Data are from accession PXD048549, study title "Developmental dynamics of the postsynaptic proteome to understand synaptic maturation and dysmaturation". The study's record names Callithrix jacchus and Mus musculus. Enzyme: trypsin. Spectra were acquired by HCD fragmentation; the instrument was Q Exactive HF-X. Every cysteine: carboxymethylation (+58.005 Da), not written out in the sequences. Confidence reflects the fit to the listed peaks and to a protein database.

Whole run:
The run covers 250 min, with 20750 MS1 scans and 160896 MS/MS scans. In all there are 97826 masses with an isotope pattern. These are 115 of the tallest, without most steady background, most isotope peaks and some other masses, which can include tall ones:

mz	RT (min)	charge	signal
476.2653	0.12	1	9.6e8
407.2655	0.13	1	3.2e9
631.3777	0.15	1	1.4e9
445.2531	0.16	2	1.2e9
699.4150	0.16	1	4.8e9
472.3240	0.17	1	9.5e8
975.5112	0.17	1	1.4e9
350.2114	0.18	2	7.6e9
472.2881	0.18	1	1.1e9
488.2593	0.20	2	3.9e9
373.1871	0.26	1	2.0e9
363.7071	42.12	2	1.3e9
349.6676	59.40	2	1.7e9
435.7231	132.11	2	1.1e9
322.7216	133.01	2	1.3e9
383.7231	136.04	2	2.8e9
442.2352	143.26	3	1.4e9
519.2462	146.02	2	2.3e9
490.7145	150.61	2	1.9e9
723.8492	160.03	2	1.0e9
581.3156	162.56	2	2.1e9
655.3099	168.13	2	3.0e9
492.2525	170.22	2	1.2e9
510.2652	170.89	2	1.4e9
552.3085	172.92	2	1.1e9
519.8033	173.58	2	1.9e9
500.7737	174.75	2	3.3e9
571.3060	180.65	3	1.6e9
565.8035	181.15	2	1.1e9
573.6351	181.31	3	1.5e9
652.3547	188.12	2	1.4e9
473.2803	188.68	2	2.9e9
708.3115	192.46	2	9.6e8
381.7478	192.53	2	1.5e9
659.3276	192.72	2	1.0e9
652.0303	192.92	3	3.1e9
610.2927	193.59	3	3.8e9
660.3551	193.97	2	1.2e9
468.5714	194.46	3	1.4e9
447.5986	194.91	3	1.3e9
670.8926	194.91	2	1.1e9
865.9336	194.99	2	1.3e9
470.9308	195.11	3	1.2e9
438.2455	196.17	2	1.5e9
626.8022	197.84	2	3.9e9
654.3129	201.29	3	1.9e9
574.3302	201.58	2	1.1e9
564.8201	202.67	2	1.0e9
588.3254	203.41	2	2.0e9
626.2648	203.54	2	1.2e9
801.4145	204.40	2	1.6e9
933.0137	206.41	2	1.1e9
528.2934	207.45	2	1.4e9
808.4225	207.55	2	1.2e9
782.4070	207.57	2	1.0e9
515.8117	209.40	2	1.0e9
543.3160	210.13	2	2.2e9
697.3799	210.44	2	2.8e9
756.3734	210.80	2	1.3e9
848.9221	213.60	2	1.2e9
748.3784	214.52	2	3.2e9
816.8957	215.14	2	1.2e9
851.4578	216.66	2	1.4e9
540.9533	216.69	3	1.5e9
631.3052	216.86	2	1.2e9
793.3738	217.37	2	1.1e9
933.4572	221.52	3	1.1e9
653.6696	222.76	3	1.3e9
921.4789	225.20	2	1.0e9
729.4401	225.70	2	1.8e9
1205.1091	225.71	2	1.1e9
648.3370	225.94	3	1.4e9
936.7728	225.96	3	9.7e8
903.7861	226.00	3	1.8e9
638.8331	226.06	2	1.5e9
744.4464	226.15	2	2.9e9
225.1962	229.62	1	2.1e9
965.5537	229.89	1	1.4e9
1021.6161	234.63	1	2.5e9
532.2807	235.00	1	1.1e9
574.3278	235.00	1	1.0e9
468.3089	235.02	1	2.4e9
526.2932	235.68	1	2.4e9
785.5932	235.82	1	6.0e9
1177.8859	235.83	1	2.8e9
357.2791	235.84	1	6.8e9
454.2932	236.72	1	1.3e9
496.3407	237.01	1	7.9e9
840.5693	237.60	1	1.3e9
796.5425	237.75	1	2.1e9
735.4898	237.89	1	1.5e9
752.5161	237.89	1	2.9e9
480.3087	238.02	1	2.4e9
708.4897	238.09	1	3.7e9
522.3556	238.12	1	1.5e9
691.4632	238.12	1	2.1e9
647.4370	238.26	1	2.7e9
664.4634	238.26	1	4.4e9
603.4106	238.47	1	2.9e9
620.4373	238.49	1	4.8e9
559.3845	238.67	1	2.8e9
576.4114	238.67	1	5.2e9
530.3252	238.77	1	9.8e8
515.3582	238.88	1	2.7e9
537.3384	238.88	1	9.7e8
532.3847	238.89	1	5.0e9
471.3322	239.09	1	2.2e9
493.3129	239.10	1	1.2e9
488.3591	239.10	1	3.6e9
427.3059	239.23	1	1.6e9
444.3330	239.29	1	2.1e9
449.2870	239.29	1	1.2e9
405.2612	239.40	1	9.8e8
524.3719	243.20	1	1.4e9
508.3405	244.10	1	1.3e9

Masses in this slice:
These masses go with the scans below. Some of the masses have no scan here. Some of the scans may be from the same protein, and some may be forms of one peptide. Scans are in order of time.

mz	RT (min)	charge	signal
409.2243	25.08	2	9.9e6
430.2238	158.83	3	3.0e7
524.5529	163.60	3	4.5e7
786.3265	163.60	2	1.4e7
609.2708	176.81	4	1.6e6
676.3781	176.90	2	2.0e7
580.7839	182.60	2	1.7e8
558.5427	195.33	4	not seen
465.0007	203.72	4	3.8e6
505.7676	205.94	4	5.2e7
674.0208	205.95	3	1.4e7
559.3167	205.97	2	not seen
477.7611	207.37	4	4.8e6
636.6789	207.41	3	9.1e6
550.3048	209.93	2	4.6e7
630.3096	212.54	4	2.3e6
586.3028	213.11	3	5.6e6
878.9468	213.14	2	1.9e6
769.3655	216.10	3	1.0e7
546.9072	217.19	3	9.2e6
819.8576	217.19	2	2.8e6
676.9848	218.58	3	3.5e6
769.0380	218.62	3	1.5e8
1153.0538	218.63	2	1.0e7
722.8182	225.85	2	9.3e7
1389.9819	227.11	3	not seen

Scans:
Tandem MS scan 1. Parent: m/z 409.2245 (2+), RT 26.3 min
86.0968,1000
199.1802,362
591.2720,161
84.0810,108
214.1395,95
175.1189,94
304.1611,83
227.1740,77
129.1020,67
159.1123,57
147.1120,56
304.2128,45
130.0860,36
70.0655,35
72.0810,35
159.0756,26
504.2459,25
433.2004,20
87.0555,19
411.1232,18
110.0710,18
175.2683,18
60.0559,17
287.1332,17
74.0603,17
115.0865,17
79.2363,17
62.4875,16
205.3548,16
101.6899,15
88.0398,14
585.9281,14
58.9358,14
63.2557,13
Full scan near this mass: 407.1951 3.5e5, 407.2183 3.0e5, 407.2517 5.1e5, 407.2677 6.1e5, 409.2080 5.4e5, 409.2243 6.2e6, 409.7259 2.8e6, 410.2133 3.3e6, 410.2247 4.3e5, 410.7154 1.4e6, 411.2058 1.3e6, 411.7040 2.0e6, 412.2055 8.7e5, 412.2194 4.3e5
Rank 1: LLSAEER
Estimated probability: 0.98
Other candidates: nothing close
From: Septin (SEPTIN5, A0A5F4WF43) (or a close relative)
Labelled peaks: 86.0968: imm. L/I, 159.0756: internal SA, 175.1189: y(1), 199.1802: a(2), 227.1740: b(2), 287.1332: y(2)-NH3, 304.1611: y(2), 433.2004: y(3), 504.2459: y(4), 591.2720: y(5)

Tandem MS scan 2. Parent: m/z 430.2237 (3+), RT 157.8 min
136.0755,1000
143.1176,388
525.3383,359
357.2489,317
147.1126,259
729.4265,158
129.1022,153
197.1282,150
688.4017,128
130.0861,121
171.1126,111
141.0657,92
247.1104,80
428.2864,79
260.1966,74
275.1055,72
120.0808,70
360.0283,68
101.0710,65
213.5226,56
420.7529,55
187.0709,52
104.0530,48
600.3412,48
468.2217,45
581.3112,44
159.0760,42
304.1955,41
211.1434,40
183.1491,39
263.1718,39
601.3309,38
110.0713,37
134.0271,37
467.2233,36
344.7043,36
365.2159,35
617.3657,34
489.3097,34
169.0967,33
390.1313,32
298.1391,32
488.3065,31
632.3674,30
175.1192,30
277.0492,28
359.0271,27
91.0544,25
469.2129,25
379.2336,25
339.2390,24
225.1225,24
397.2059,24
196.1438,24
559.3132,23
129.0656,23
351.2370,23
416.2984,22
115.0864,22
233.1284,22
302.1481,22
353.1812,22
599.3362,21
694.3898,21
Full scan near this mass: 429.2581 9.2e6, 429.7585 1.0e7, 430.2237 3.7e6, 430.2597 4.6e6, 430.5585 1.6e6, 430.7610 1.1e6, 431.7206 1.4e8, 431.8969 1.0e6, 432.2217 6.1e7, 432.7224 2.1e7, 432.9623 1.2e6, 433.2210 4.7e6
Rank 1: ADCLVPSEIRK
Estimated probability: 0.90
Other candidates: nothing close
From: Septin (SEPTIN5, A0A5F4WF43)
Labelled peaks: 129.1022: y(1)-H2O, 130.0861: y(1)-NH3, 147.1126: y(1), 159.0760: a(2), 187.0709: b(2), 365.2159: y(6)++, 416.2984: y(3), 632.3674: y(5), 729.4265: y(6)

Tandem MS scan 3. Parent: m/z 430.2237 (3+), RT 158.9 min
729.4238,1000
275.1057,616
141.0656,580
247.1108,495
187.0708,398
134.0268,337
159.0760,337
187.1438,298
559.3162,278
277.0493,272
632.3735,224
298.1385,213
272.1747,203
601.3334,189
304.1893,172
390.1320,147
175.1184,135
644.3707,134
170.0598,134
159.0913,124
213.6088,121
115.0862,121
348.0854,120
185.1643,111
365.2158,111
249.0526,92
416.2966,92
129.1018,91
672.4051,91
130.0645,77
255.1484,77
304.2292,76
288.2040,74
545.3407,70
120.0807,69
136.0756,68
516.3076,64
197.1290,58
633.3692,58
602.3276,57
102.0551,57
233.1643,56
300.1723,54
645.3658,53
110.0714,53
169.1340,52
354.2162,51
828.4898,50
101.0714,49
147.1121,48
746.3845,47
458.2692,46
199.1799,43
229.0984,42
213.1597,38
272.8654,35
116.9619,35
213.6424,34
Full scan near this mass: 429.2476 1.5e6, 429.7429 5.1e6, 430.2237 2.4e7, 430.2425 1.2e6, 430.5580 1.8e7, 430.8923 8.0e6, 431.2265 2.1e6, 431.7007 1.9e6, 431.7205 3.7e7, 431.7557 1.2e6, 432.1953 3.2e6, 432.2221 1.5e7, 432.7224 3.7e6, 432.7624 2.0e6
The same precursor as scan 2. The peaks in common include that scan's b(2), y(1), y(3), y(5), y(6) and y(6)++.
Rank 1: ADCLVPSEIRK
Estimated probability: 0.99
Other candidates: nothing close
From: Septin (SEPTIN5, A0A5F4WF43)
Labelled peaks: 102.0551: imm. E, 129.1018: y(1)-H2O, 147.1121: y(1), 159.0760: a(2), 187.0708: b(2), 348.0854: b(3), 365.2158: y(6)++, 390.1320: internal DCL, 416.2966: y(3), 545.3407: y(4), 632.3735: y(5), 729.4238: y(6), 828.4898: y(7)

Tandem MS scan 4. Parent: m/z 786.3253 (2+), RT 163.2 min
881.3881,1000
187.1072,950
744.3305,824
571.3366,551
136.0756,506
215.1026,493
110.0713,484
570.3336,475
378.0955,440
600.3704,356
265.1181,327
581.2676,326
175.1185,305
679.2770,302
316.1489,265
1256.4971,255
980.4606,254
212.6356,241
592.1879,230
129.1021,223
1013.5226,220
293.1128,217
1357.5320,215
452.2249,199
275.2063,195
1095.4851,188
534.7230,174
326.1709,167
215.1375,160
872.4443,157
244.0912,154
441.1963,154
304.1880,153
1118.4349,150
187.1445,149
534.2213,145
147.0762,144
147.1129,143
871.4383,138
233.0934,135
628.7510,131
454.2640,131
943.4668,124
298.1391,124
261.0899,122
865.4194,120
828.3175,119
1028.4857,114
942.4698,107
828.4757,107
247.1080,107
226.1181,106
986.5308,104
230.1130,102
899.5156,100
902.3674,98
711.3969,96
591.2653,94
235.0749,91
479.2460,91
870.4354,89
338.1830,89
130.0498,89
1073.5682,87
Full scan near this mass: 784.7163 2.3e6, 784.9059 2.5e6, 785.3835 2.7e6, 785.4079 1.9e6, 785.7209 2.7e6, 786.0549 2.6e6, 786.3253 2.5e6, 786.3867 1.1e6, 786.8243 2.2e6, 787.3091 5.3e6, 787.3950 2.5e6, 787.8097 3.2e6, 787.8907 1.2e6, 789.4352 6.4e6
Rank 1: DVTCDVHYENYR
Estimated probability: 0.99
Other candidates: nothing close
From: Septin (SEPTIN5, A0A5F4WF43)
Labelled peaks: 110.0713: imm. H, 136.0756: imm. Y, 175.1185: y(1), 187.1072: a(2), 215.1026: b(2), 244.0912: internal EN, 265.1181: internal YE-CO, 293.1128: internal YE, 298.1391: b(3)-H2O, 316.1489: b(3), 338.1830: y(2), 378.0955: internal TCD, 441.1963: y(6)++, 452.2249: y(3), 581.2676: y(4), 592.1879: b(5), 628.7510: y(9)++, 679.2770: y(10)++, 744.3305: y(5), 828.3175: b(7), 881.3881: y(6), 980.4606: y(7), 1095.4851: y(8), 1256.4971: y(9), 1357.5320: y(10)

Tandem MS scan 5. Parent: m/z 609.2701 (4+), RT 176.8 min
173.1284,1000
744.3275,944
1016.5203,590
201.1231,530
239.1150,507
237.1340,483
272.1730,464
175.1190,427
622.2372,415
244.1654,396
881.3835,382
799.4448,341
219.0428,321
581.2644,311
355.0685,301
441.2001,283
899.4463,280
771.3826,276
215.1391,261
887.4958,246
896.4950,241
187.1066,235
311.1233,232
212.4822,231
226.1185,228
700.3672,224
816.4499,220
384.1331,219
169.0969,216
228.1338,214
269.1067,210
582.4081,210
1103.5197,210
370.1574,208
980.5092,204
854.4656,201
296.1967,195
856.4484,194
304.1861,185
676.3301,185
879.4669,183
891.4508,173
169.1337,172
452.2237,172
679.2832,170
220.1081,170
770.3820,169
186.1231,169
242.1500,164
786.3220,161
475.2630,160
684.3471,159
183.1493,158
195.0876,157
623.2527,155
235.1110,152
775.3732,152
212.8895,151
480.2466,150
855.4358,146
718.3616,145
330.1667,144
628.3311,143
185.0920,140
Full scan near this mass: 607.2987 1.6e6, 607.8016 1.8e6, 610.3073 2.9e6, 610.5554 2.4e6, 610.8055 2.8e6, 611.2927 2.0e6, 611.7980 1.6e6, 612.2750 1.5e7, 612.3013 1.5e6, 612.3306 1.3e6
Against scan 4, this peptide measures about 862.42 Da heavier. Recurring here: scan 4's y(1), y(3), y(4), y(5), y(6), y(6)++ and y(10)++.
Rank 1: THMHDLKDVTCDVHYENYR
Estimated probability: 0.99
Other candidates: nothing close
From: Septin (SEPTIN5, A0A5F4WF43)
Labelled peaks: 175.1190: y(1), 239.1150: b(2), 370.1574: b(3), 384.1331: internal MHD, 441.2001: y(6)++, 452.2237: y(3), 581.2644: y(4), 622.2372: b(5), 679.2832: y(10)++, 744.3275: y(5), 786.3220: y(12)++, 881.3835: y(6)

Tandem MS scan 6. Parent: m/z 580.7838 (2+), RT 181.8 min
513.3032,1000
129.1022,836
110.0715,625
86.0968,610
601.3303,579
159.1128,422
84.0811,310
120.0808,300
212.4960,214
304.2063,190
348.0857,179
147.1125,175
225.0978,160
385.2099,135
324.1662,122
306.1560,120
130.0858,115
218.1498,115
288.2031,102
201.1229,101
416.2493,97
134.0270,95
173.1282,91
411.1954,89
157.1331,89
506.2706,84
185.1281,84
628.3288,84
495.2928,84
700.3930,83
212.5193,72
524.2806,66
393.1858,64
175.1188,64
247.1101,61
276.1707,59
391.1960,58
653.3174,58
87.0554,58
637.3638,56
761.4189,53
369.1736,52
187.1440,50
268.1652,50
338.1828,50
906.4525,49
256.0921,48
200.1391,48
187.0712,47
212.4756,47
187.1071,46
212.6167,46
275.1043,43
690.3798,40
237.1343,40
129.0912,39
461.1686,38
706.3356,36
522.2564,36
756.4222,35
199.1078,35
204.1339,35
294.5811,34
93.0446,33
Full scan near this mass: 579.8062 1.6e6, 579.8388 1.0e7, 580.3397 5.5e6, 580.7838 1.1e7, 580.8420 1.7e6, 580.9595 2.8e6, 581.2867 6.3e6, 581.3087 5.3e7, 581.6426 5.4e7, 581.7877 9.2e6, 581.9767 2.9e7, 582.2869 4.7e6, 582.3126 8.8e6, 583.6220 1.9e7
Against scan 2, the neutral mass is about 128.10 Da lighter. The peaks in common include scan 2's b(2). Moved by the same mass: scan 2's y(3) to 288.2031 (y(2) here), y(6) to 601.3303 (y(5) here).
Rank 1: ADCLVPSEIR
Estimated probability: 0.98
Other candidates: nothing close
From: Septin (SEPTIN5, A0A5F4WF43)
Labelled peaks: 86.0968: imm. L/I, 175.1188: y(1), 187.0712: b(2), 288.2031: y(2), 348.0857: b(3), 461.1686: b(4), 601.3303: y(5), 700.3930: y(6)

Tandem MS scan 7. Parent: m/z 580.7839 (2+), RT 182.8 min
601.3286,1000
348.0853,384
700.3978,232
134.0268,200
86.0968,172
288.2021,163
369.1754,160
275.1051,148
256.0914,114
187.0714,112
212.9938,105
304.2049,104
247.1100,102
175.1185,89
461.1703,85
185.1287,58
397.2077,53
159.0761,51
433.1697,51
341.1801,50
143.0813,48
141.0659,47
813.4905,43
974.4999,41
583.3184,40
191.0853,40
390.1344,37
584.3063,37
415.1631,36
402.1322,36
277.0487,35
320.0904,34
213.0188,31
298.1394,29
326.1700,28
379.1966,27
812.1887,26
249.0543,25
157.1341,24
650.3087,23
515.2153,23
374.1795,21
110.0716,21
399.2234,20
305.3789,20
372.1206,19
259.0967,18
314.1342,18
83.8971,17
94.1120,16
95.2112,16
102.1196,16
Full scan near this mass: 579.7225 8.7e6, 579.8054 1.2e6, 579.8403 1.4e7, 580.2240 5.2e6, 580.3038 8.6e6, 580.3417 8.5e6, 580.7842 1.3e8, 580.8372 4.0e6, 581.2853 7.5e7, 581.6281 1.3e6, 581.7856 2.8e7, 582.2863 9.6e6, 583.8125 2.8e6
Same precursor as scan 6. Shared peaks include scan 6's b(2), b(3), b(4), y(1), y(2), y(5) and y(6).
Rank 1: ADCLVPSEIR
Estimated probability: 0.99
Other candidates: nothing close
From: Septin (SEPTIN5, A0A5F4WF43)
Labelled peaks: 86.0968: imm. L/I, 159.0761: a(2), 175.1185: y(1), 187.0714: b(2), 247.1100: internal CL-CO, 249.0543: internal DC-CO, 275.1051: internal CL, 277.0487: internal DC, 288.2021: y(2), 314.1342: internal PSE, 320.0904: a(3), 348.0853: b(3), 390.1344: internal DCL, 461.1703: b(4), 583.3184: y(5)-H2O, 584.3063: y(5)-NH3, 601.3286: y(5), 700.3978: y(6), 813.4905: y(7), 974.4999: y(8)

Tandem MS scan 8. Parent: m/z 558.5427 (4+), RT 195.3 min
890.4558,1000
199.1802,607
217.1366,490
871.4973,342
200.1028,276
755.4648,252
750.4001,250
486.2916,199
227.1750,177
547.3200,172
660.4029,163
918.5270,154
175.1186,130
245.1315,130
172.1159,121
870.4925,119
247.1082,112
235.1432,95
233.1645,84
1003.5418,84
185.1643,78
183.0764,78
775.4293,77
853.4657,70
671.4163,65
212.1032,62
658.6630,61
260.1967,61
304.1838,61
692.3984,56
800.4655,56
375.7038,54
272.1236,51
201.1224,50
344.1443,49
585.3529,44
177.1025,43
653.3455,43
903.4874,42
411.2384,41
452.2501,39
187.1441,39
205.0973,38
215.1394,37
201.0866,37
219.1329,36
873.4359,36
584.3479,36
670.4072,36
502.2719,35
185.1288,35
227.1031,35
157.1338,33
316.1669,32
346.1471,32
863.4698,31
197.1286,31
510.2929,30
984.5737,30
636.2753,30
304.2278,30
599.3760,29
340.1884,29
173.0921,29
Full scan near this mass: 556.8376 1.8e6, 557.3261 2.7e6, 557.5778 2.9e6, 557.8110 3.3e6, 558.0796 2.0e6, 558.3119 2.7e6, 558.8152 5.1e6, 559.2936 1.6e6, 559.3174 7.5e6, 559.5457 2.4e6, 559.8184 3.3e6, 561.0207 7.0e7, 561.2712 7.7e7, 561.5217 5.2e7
Rank 1: QDIDKQYVGFATLPNQVHR with an M+2 precursor
Estimated probability: 0.55
Other candidates: other (0.45)
From: a variant or close relative of Septin (SEPTIN5, A0A5F4WF43), if the peptide is right
Labelled peaks: 175.1186: y(1), 375.7038: y(6)++, 411.2384: y(3), 653.3455: y(5), 750.4001: y(6), 863.4698: y(7)

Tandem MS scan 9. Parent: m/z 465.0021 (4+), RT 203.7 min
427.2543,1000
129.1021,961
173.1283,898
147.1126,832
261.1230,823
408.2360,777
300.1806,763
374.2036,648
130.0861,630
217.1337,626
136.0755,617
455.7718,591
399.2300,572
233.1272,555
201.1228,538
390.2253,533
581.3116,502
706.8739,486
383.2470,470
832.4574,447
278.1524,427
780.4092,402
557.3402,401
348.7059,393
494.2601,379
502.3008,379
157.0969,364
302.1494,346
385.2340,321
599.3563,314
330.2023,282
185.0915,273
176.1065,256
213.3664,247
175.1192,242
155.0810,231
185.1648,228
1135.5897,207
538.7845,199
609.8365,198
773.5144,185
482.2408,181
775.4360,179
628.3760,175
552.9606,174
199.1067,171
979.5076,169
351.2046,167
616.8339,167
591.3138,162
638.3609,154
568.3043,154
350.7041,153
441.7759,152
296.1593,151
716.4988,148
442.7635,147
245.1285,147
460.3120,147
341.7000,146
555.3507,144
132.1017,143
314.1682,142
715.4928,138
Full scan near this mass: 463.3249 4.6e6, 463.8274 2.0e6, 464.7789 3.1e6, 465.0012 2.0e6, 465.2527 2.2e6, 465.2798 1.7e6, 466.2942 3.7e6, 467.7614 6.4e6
Rank 1: ISPFGHGLRPVDVGFMK
Estimated probability: 0.99
Other candidates: nothing close
From: Septin (SEPTIN5, A0A5F4WF43)
Labelled peaks: 129.1021: y(1)-H2O, 130.0861: y(1)-NH3, 147.1126: y(1), 173.1283: a(2), 201.1228: b(2), 261.1230: y(2)-NH3, 278.1524: y(2), 302.1494: internal PFG, 314.1682: internal VDV, 482.2408: y(4), 552.9606: y(15)+++, 581.3116: y(5), 609.8365: y(11)++, 706.8739: y(13)++, 780.4092: y(14)++

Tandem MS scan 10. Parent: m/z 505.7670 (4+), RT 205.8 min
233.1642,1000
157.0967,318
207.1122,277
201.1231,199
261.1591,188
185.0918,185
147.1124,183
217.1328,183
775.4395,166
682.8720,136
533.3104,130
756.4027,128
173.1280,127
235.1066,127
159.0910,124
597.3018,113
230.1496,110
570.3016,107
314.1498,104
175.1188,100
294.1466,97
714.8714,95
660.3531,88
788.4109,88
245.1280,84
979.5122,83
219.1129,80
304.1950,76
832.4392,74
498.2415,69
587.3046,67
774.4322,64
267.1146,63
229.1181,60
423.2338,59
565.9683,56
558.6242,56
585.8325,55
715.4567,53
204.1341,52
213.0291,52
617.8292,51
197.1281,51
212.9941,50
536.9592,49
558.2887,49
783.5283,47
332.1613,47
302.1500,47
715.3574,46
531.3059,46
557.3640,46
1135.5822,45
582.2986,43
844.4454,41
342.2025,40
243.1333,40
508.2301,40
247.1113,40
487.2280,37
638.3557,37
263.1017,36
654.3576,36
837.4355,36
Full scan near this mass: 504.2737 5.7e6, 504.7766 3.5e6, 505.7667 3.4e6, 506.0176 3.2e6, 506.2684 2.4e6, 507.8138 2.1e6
Rank 1: FISPFGHGLRPVDVGFM(ox)K
Estimated probability: 0.99
Other candidates: nothing close
From: Septin (SEPTIN5, A0A5F4WF43)
Labelled peaks: 147.1124: y(1), 230.1496: y(2)-CH4SO, 233.1642: a(2), 261.1591: b(2), 294.1466: y(2), 302.1500: internal PFG, 314.1498: internal SPF-H2O, 332.1613: internal SPF, 498.2415: y(4), 533.3104: y(5)-CH4SO, 558.2887: y(15)+++, 558.6242: y(15)+++ isotope, 585.8325: y(11)-CH4SO++, 587.3046: y(16)+++, 597.3018: y(5), 617.8292: y(11)++, 682.8720: y(13)-CH4SO++, 714.8714: y(13)++, 756.4027: y(14)-CH4SO++, 788.4109: y(14)++

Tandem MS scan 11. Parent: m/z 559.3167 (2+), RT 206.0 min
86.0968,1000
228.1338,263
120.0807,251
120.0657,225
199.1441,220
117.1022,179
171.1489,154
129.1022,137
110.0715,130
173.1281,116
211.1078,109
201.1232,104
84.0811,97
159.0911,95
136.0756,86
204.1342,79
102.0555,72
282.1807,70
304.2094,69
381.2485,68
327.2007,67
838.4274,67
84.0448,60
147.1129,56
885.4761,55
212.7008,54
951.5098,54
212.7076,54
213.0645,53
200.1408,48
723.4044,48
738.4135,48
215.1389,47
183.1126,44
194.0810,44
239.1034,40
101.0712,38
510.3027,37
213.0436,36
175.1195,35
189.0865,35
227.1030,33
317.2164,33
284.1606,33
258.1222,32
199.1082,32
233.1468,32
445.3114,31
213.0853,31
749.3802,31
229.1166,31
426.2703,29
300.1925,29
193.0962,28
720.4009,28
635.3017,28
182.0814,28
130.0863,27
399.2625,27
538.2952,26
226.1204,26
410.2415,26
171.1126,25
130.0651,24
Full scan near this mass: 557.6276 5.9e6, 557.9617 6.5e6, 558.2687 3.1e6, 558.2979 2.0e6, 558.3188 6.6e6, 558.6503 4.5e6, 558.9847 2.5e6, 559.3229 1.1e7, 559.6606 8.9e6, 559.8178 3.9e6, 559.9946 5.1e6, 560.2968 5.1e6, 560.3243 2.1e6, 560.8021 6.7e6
Rank 1: STLVHSLFLT
Estimated probability: 0.70
Other candidates: other (0.30)
From: Septin (SEPTIN5, A0A5F4WF43), if the peptide is right
Labelled peaks: 86.0968: imm. L/I, 102.0555: y(1)-H2O, 110.0715: imm. H, 120.0657: y(1), 120.0807: imm. F, 189.0865: b(2), 215.1389: y(2)-H2O, 233.1468: y(2), 284.1606: b(3)-H2O, 510.3027: a(5), 538.2952: b(5), 720.4009: b(7)-H2O, 738.4135: b(7), 885.4761: b(8)

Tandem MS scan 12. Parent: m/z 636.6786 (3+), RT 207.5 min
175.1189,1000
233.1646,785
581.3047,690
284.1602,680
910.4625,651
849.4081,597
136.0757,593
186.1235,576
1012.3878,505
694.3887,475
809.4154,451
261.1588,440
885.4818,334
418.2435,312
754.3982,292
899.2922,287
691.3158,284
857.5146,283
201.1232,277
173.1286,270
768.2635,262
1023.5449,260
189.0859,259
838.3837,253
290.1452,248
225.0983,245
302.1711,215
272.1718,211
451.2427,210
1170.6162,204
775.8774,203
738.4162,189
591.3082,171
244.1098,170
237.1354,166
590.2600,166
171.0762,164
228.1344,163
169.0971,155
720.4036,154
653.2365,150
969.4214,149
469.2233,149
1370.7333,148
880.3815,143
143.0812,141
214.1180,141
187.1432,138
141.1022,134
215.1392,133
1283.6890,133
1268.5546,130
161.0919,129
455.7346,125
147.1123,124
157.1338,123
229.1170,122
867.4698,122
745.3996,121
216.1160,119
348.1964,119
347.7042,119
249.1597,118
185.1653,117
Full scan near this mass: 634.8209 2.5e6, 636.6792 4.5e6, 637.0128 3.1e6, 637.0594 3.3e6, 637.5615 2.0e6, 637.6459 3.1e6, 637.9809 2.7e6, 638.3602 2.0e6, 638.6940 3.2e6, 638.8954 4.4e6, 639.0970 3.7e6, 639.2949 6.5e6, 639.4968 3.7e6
Rank 1: STLVHSLFLTDLYKDR
Estimated probability: 0.99
Other candidates: nothing close
From: Septin (SEPTIN5, A0A5F4WF43)
Labelled peaks: 136.0757: imm. Y, 161.0919: a(2), 171.0762: b(2)-H2O, 173.1286: internal SL-CO, 175.1189: y(1), 187.1432: internal TL-CO, 189.0859: b(2), 201.1232: internal SL, 215.1392: internal TL, 225.0983: internal HS, 229.1170: internal DL, 233.1646: internal LF-CO, 237.1354: internal VH, 261.1588: internal LF, 284.1602: b(3)-H2O, 290.1452: y(2), 302.1711: b(3), 418.2435: y(3), 455.7346: y(7)++, 581.3047: y(4), 694.3887: y(5), 720.4036: b(7)-H2O, 738.4162: b(7), 745.3996: y(12)-H2O++, 754.3982: y(12)++, 809.4154: y(6), 885.4818: b(8), 910.4625: y(7), 1023.5449: y(8), 1170.6162: y(9), 1283.6890: y(10), 1370.7333: y(11)

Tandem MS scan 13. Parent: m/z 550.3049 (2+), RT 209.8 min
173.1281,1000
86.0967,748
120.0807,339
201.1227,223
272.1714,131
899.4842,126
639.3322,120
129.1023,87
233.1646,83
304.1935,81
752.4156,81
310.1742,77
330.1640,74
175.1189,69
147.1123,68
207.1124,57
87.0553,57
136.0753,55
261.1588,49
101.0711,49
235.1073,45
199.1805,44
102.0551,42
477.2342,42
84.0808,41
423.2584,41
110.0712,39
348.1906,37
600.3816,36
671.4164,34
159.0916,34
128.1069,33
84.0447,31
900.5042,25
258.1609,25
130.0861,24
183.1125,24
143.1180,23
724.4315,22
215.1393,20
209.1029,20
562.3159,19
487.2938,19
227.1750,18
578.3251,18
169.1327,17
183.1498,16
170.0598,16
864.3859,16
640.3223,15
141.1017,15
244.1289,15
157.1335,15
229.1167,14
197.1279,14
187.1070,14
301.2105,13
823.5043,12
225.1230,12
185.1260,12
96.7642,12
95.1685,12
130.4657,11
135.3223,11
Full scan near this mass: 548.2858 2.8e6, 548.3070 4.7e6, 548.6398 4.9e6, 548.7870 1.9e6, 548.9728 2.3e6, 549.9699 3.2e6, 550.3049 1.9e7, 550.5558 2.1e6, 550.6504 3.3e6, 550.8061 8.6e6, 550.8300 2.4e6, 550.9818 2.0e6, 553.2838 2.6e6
Rank 1: SLFLTDLYK
Estimated probability: 0.99
Other candidates: nothing close
From: Septin (SEPTIN5, A0A5F4WF43)
Labelled peaks: 84.0808: imm. K-NH3, 86.0967: imm. L/I, 120.0807: imm. F, 129.1023: y(1)-H2O, 130.0861: y(1)-NH3, 136.0753: imm. Y, 147.1123: y(1), 173.1281: a(2), 183.1125: b(2)-H2O, 197.1279: internal LT-H2O, 201.1227: b(2), 215.1393: internal LT, 229.1167: internal DL, 233.1646: internal LF-CO, 261.1588: internal LF, 310.1742: y(2), 330.1640: internal LTD, 348.1906: b(3), 423.2584: y(3), 477.2342: internal FLTD, 562.3159: b(5), 639.3322: y(5), 752.4156: y(6), 899.4842: y(7)

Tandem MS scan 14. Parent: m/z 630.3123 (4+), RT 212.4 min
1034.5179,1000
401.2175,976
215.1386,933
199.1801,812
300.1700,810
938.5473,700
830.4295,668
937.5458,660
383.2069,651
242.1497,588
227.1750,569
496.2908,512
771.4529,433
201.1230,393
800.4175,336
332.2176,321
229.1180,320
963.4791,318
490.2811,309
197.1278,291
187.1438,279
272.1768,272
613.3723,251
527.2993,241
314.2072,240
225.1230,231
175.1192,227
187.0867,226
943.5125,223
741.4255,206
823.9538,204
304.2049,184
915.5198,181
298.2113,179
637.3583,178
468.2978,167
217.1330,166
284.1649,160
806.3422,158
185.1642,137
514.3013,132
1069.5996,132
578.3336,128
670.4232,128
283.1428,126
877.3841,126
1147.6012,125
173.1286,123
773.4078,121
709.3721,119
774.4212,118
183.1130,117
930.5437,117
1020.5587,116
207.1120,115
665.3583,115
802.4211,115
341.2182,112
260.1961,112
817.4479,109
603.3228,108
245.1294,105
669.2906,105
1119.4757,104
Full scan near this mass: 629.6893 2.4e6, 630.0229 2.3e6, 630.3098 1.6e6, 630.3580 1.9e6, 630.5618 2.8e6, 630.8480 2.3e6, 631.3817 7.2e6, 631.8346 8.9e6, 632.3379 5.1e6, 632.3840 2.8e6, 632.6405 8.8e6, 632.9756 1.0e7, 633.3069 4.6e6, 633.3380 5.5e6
Rank 1: GRLYPWGIVEVENQAHCDFVK
Estimated probability: 0.90
Other candidates: nothing close
From: Septin (SEPTIN5, A0A5F4WF43)
Labelled peaks: 197.1278: y(3)++, 490.2811: b(4), 669.2906: y(5), 773.4078: b(6), 806.3422: y(6), 830.4295: b(7), 877.3841: y(7), 915.5198: a(8), 943.5125: b(8), 1119.4757: y(9)

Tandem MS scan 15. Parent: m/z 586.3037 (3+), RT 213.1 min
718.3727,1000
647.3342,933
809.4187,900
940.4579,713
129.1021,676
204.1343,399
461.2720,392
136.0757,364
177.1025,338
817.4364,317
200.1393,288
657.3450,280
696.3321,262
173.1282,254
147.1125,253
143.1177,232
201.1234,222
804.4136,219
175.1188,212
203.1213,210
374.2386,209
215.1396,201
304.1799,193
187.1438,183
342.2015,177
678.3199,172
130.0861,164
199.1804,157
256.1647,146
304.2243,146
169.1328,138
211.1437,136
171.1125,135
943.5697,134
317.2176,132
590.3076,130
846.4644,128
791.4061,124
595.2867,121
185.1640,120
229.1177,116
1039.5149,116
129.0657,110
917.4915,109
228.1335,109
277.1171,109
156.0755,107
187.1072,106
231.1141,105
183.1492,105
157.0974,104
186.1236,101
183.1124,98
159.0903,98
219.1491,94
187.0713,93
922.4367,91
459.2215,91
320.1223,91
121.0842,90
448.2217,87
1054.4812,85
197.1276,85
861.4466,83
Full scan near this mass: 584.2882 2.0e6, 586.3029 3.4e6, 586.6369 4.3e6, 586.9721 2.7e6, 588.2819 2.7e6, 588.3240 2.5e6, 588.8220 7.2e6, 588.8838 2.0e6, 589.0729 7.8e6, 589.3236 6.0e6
Rank 1: KGFDFTLMVAGESGLGK
Estimated probability: 0.50
Other candidates: KGFDFTIMVAGESGLGK (0.50)
The sequence fits with Ile and with Leu.
From: Septin (SEPTIN5, A0A5F4WF43) (or a close relative)
Labelled peaks, assuming the first: 129.0657: internal AG, 129.1021: y(1)-H2O, 130.0861: y(1)-NH3, 143.1177: internal VA-CO, 147.1125: y(1), 171.1125: internal VA, 186.1236: b(2), 187.0713: internal GE, 187.1072: y(2)-NH3, 187.1438: internal TL-CO, 197.1276: internal TL-H2O, 203.1213: internal MV-CO, 204.1343: y(2), 215.1396: internal TL, 228.1335: internal VAG, 231.1141: internal MV, 317.2176: y(3), 320.1223: internal GFD, 374.2386: y(4), 448.2217: b(4), 461.2720: y(5), 590.3076: y(6), 595.2867: b(5), 647.3342: y(7), 678.3199: b(6)-H2O, 696.3321: b(6), 718.3727: y(8), 791.4061: b(7)-H2O, 809.4187: b(7), 817.4364: y(9), 940.4579: b(8)

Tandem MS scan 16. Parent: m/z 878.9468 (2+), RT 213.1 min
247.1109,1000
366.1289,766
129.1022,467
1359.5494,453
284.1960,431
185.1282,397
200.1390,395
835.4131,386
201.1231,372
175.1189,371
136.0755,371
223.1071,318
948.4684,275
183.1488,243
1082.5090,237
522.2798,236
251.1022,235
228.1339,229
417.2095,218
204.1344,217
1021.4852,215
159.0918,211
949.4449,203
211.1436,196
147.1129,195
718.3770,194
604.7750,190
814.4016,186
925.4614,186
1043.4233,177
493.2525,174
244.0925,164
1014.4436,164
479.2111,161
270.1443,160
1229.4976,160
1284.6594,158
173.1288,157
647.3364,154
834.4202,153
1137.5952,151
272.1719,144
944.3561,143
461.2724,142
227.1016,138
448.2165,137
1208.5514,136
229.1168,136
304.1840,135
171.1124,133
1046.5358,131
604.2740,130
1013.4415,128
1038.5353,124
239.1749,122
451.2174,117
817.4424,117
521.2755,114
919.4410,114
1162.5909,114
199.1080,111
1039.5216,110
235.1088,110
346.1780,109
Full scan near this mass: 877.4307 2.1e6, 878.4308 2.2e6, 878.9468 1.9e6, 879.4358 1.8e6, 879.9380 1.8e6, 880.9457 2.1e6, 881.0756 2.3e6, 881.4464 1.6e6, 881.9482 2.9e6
Rank 1: KGFDFTLMVAGESGLGK
Estimated probability: 0.45
Other candidates: KGFDFTIMVAGESGLGK (0.45)
The sequence fits with Ile and with Leu.
From: Septin (SEPTIN5, A0A5F4WF43) (or a close relative)
Labelled peaks, assuming the first: 129.1022: y(1)-H2O, 147.1129: y(1), 204.1344: y(2), 448.2165: b(4), 461.2724: y(5), 522.2798: y(11)-H2O++, 647.3364: y(7), 718.3770: y(8), 817.4424: y(9), 948.4684: y(10), 1039.5216: b(9)

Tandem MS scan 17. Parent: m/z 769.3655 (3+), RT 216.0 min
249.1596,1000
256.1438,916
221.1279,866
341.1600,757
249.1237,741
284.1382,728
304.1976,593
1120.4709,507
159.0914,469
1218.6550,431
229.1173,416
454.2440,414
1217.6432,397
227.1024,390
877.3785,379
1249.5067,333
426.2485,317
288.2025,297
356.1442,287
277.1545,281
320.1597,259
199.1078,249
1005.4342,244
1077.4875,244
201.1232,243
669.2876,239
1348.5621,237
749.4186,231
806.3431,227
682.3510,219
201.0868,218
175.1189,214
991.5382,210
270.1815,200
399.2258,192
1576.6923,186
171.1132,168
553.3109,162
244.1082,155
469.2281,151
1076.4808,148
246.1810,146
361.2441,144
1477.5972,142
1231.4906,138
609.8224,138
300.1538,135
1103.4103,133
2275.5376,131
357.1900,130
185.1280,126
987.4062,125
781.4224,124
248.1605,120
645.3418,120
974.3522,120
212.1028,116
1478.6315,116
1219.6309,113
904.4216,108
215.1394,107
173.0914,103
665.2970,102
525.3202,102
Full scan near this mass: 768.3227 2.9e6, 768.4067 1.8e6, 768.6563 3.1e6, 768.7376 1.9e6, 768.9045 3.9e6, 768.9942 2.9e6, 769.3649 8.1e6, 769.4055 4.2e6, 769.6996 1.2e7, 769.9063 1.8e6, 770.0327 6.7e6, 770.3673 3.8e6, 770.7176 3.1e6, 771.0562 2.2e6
Against scan 14, this peptide measures about 212.15 Da lighter. Shared peaks include scan 14's y(5), y(6) and y(7).
Rank 1: LYPWGIVEVEN(deam)QAHCDFVK
Estimated probability: 0.98
Other candidates: nothing close
From: Septin (SEPTIN5, A0A5F4WF43)
Labelled peaks: 159.0914: imm. W, 246.1810: y(2), 249.1596: a(2), 270.1815: internal GIV, 277.1545: b(2), 341.1600: internal PWG, 357.1900: internal WGI, 454.2440: internal PWGI, 553.3109: internal PWGIV, 669.2876: y(5), 682.3510: internal PWGIVE, 806.3431: y(6), 877.3785: y(7), 1005.4342: y(8), 1120.4709: y(9), 1231.4906: y(10)-H2O, 1249.5067: y(10), 1348.5621: y(11), 1477.5972: y(12), 1576.6923: y(13)

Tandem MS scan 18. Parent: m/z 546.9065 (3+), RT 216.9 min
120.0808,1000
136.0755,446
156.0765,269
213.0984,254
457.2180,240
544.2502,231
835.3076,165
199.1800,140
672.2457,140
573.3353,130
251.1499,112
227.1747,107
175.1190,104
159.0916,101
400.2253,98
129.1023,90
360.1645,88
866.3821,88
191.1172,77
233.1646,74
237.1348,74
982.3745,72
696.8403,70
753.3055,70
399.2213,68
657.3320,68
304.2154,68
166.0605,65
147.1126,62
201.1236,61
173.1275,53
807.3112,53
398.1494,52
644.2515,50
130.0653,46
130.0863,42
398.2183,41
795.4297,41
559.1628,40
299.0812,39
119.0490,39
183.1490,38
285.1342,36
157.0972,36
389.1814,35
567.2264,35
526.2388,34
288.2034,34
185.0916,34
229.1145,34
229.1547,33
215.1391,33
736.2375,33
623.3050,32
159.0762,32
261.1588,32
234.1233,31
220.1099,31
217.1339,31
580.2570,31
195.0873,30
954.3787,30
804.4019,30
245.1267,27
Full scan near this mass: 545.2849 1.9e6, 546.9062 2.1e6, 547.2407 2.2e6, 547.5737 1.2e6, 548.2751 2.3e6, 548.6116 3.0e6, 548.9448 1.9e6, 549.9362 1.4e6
Rank 1: VHCCLYFISPFGH
Estimated probability: 0.99
Other candidates: nothing close
From: Septin (SEPTIN5, A0A5F4WF43) (or a close relative)
Labelled peaks: 120.0808: imm. F, 136.0755: imm. Y, 156.0765: y(1), 157.0972: internal SP-CO, 173.1275: internal IS-CO, 185.0916: internal SP, 195.0873: y(2)-H2O, 201.1236: internal IS, 213.0984: y(2), 217.1339: internal PF-CO, 229.1145: y(4)++, 233.1646: internal FI-CO, 237.1348: b(2), 245.1267: internal PF, 261.1588: internal FI, 299.0812: internal HC, 360.1645: y(3), 389.1814: internal SPFG, 398.1494: b(3), 457.2180: y(4), 526.2388: y(5)-H2O, 544.2502: y(5), 559.1628: b(4), 644.2515: a(5), 657.3320: y(6), 672.2457: b(5), 804.4019: y(7), 807.3112: a(6), 835.3076: b(6), 954.3787: a(7), 982.3745: b(7)

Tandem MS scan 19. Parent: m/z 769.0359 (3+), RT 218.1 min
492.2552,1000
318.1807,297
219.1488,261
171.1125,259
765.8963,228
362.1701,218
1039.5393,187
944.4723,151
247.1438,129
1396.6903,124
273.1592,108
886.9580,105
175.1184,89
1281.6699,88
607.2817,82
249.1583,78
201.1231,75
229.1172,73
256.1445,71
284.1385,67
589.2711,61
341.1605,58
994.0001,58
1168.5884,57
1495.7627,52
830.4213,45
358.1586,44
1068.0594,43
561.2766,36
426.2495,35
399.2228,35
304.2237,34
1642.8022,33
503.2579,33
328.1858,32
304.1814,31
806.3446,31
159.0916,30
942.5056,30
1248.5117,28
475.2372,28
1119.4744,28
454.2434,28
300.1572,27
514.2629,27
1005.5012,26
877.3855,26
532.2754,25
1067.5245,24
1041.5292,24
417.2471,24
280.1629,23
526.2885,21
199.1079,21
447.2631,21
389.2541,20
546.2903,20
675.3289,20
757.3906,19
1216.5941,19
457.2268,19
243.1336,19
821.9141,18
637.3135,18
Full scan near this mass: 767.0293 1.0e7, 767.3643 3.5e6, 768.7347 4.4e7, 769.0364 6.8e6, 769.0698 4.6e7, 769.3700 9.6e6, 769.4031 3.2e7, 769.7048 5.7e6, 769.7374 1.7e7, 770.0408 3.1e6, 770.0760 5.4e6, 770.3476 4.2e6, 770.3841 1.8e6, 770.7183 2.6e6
Relative to scan 17, this peptide measures about 0.99 Da lighter. The peaks in common include that scan's y(6) and y(7). Shifted by that mass: scan 17's y(9) to 1119.4744, y(10) to 1248.5117.
Rank 1: LYPWGIVEVENQAHCDFVK
Estimated probability: 0.60
Other candidates: other (0.40)
From: Septin (SEPTIN5, A0A5F4WF43), if the peptide is right
Labelled peaks: 159.0916: imm. W, 249.1583: a(2), 806.3446: y(6), 877.3855: y(7), 1119.4744: y(9), 1168.5884: b(10)-H2O, 1248.5117: y(10)

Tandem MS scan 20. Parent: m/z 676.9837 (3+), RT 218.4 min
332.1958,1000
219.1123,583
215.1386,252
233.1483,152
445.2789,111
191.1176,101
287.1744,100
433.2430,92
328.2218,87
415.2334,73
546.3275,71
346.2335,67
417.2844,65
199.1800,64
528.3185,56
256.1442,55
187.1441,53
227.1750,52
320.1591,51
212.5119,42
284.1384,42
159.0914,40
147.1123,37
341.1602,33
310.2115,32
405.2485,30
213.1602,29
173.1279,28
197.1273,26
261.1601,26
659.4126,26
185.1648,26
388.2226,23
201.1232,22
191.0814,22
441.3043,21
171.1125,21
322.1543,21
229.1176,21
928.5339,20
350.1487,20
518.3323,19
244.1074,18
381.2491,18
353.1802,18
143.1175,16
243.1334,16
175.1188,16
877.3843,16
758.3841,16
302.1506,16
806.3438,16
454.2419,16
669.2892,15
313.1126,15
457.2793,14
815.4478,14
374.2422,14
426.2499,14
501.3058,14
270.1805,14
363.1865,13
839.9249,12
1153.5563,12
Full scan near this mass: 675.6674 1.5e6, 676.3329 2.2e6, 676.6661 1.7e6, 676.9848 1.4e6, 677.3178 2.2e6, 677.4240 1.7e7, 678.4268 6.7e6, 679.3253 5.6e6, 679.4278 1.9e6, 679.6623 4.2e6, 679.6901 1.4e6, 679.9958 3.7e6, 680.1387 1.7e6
Against scan 14, this peptide measures about 489.29 Da lighter. Shared peaks include that scan's y(3)++, y(5), y(6) and y(7).
Rank 1: PWGIVEVENQAHCDFVK
Estimated probability: 0.80
Other candidates: other (0.20)
From: Septin (SEPTIN5, A0A5F4WF43), if the peptide is right
Labelled peaks: 147.1123: y(1), 159.0914: imm. W, 197.1273: y(3)++, 256.1442: a(2), 284.1384: b(2), 341.1602: b(3), 426.2499: a(4), 454.2419: b(4), 669.2892: y(5), 806.3438: y(6), 877.3843: y(7)

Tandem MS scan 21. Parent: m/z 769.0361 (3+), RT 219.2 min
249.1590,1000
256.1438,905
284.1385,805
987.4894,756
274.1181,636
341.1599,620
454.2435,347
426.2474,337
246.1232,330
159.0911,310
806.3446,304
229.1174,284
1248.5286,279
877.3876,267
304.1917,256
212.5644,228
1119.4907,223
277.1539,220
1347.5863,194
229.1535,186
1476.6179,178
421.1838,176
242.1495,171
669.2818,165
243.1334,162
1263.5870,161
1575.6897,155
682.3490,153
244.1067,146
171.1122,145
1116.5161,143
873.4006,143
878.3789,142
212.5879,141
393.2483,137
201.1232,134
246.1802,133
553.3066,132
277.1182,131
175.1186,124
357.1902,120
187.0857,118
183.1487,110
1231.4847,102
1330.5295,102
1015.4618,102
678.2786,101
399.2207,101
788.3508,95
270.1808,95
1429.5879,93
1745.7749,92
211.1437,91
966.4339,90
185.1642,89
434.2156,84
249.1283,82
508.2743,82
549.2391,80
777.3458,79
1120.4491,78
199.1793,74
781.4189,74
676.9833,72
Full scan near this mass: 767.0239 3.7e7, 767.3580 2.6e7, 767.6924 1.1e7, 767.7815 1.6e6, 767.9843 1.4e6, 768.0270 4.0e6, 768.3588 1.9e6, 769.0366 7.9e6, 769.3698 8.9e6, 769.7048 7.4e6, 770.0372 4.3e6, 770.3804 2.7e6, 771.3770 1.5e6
Against scan 17, the neutral mass is about 0.99 Da lighter. Recurring here: that scan's b(2), y(2), y(5), y(6) and y(7). Moved by the same mass: that scan's y(9) to 1119.4907, y(10) to 1248.5286, y(11) to 1347.5863, y(12) to 1476.6179, y(13) to 1575.6897.
Rank 1: LYPWGIVEVENQAHCDFVK
Estimated probability: 0.99
Other candidates: nothing close
From: Septin (SEPTIN5, A0A5F4WF43)
Labelled peaks: 159.0911: imm. W, 229.1535: y(2)-NH3, 246.1232: y(4)-NH3++, 246.1802: y(2), 249.1590: a(2), 270.1808: internal GIV, 277.1539: b(2), 341.1599: internal PWG, 357.1902: internal WGI, 393.2483: y(3), 399.2207: internal GIVE, 454.2435: internal PWGI, 508.2743: y(4), 553.3066: internal PWGIV, 669.2818: y(5), 676.9833: y(17)+++, 682.3490: internal PWGIVE, 788.3508: y(13)++, 806.3446: y(6), 873.4006: y(15)++, 877.3876: y(7), 966.4339: y(16)++, 1119.4907: y(9), 1231.4847: y(10)-NH3, 1248.5286: y(10), 1347.5863: y(11), 1476.6179: y(12), 1575.6897: y(13), 1745.7749: y(15)

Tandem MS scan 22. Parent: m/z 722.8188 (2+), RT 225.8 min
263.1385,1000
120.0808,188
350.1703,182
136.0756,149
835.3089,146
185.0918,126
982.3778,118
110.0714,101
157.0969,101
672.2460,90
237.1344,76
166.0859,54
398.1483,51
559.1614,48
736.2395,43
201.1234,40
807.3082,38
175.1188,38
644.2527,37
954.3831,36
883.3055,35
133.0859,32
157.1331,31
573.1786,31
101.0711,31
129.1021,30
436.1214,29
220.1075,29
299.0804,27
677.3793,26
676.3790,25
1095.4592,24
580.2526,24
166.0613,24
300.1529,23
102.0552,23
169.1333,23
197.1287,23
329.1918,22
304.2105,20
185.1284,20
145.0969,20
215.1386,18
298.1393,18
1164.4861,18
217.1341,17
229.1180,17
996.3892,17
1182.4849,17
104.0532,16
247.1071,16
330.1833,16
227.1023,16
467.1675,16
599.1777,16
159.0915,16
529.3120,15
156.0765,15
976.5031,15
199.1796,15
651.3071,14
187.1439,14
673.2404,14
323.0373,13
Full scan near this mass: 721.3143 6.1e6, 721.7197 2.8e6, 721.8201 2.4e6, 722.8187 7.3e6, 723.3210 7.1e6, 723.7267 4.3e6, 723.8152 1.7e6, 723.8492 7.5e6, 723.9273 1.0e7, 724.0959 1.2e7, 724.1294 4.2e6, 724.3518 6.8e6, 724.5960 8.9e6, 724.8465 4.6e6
Relative to scan 18, the neutral mass is about 194.07 Da lighter. Shared peaks include that scan's b(2), b(3), b(4), b(5), b(6) and b(7). Moved by the same mass: that scan's y(3) to 166.0859 (y(1) here), y(4) to 263.1385 (y(2) here), y(5) to 350.1703 (y(3) here).
Rank 1: VHCCLYFISPF
Estimated probability: 0.99
Other candidates: nothing close
From: Septin (SEPTIN5, A0A5F4WF43) (or a close relative)
Labelled peaks: 110.0714: imm. H, 120.0808: imm. F, 136.0756: imm. Y, 157.0969: internal SP-CO, 166.0859: y(1), 185.0918: internal SP, 201.1234: internal IS, 237.1344: b(2), 263.1385: y(2), 299.0804: internal HC, 323.0373: internal CC, 350.1703: y(3), 398.1483: b(3), 436.1214: internal CCL, 559.1614: b(4), 573.1786: internal HCCL, 644.2527: a(5), 672.2460: b(5), 835.3089: b(6), 954.3831: a(7), 982.3778: b(7), 1095.4592: b(8), 1164.4861: b(9)-H2O, 1182.4849: b(9)

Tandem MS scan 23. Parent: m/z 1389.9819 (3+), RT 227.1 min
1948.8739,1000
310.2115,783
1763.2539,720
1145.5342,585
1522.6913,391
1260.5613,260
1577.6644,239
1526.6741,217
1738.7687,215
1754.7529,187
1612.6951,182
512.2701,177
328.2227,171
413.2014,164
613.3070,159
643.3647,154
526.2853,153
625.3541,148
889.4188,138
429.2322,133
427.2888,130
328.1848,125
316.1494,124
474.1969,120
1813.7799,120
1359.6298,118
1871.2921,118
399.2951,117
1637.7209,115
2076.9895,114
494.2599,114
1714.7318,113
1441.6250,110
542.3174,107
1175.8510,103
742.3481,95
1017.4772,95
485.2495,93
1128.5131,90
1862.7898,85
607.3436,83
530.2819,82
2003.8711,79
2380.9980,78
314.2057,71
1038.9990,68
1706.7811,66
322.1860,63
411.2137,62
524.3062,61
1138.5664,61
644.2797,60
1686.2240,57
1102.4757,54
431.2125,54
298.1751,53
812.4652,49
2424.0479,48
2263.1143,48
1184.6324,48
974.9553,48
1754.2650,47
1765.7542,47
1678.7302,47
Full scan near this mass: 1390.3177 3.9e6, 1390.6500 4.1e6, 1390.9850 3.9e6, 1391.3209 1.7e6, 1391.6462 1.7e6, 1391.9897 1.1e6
Rank 1: LTIVDTPGFGDAVNNTECWKPITDYVDQQFEQYFR
Estimated probability: 0.99
Other candidates: nothing close
From: Septin (SEPTIN5, A0A5F4WF43)
Labelled peaks: 310.2115: b(3)-H2O, 314.2057: internal TIV, 316.1494: internal VDT, 322.1860: y(2), 328.1848: internal IVD, 328.2227: b(3), 399.2951: a(4), 413.2014: internal VDTP, 427.2888: b(4), 429.2322: internal TIVD, 474.1969: internal PGFGD, 485.2495: y(3), 524.3062: b(5)-H2O, 542.3174: b(5), 613.3070: y(4), 625.3541: b(6)-H2O, 643.3647: b(6), 742.3481: y(5), 889.4188: y(6), 974.9553: y(15)++, 1017.4772: y(7), 1038.9990: y(16)++, 1128.5131: y(8)-NH3, 1145.5342: y(8), 1260.5613: y(9), 1359.6298: y(10), 1441.6250: y(22)++, 1522.6913: y(11), 1526.6741: y(24)++, 1612.6951: y(26)++, 1637.7209: y(12), 1686.2240: y(27)++, 1714.7318: y(28)++, 1738.7687: y(13), 1754.2650: y(29)-H2O++, 1754.7529: y(29)-NH3++, 1813.7799: y(30)++, 1862.7898: y(31)-NH3++, 1871.2921: y(31)++, 1948.8739: y(15), 2076.9895: y(16)

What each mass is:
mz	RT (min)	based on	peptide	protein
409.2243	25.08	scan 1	LLSAEER	SEPTIN5 (or a close relative)
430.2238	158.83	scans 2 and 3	ADCLVPSEIRK	SEPTIN5
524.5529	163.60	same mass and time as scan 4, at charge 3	DVTCDVHYENYR	SEPTIN5
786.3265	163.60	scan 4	DVTCDVHYENYR	SEPTIN5
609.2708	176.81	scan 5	THMHDLKDVTCDVHYENYR	SEPTIN5
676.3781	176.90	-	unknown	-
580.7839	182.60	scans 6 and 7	ADCLVPSEIR	SEPTIN5
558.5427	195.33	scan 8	QDIDKQYVGFATLPNQVHR with an M+2 precursor (uncertain)	a variant or close relative of SEPTIN5, if the peptide is right
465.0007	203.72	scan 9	ISPFGHGLRPVDVGFMK	SEPTIN5
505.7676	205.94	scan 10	FISPFGHGLRPVDVGFM(ox)K	SEPTIN5
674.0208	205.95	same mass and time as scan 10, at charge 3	FISPFGHGLRPVDVGFM(ox)K	SEPTIN5
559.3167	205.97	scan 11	STLVHSLFLT (uncertain)	SEPTIN5, if the peptide is right
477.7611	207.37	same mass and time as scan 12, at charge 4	STLVHSLFLTDLYKDR	SEPTIN5
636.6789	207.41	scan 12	STLVHSLFLTDLYKDR	SEPTIN5
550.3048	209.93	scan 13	SLFLTDLYK	SEPTIN5
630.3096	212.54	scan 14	GRLYPWGIVEVENQAHCDFVK	SEPTIN5
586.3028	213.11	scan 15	KGFDFTLMVAGESGLGK (I or L uncertain)	SEPTIN5 (or a close relative)
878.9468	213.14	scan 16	KGFDFTLMVAGESGLGK (I or L uncertain)	SEPTIN5 (or a close relative)
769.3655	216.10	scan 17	LYPWGIVEVEN(deam)QAHCDFVK	SEPTIN5
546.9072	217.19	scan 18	VHCCLYFISPFGH	SEPTIN5 (or a close relative)
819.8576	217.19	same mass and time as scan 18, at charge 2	VHCCLYFISPFGH	SEPTIN5 (or a close relative)
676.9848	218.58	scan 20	PWGIVEVENQAHCDFVK (uncertain)	SEPTIN5, if the peptide is right
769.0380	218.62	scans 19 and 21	LYPWGIVEVENQAHCDFVK	SEPTIN5
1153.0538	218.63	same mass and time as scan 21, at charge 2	LYPWGIVEVENQAHCDFVK	SEPTIN5
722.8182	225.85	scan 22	VHCCLYFISPF	SEPTIN5 (or a close relative)
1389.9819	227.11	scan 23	LTIVDTPGFGDAVNNTECWKPITDYVDQQFEQYFR	SEPTIN5

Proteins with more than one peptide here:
- Scans 1, 2, 3, 4, 5, 6, 7, 9, 10, 12, 13, 14, 15, 16, 17, 18, 21, 22 and 23: 15 peptides of Septin (SEPTIN5, A0A5F4WF43). These scans cover residues 50-82, 84-90, 113-147, 162-185, 200-210, 271-291 and 299-317 of its 378 residues. 4 of the peptides could also come from a close relative. Scans 8, 11, 19 and 20 may belong here too.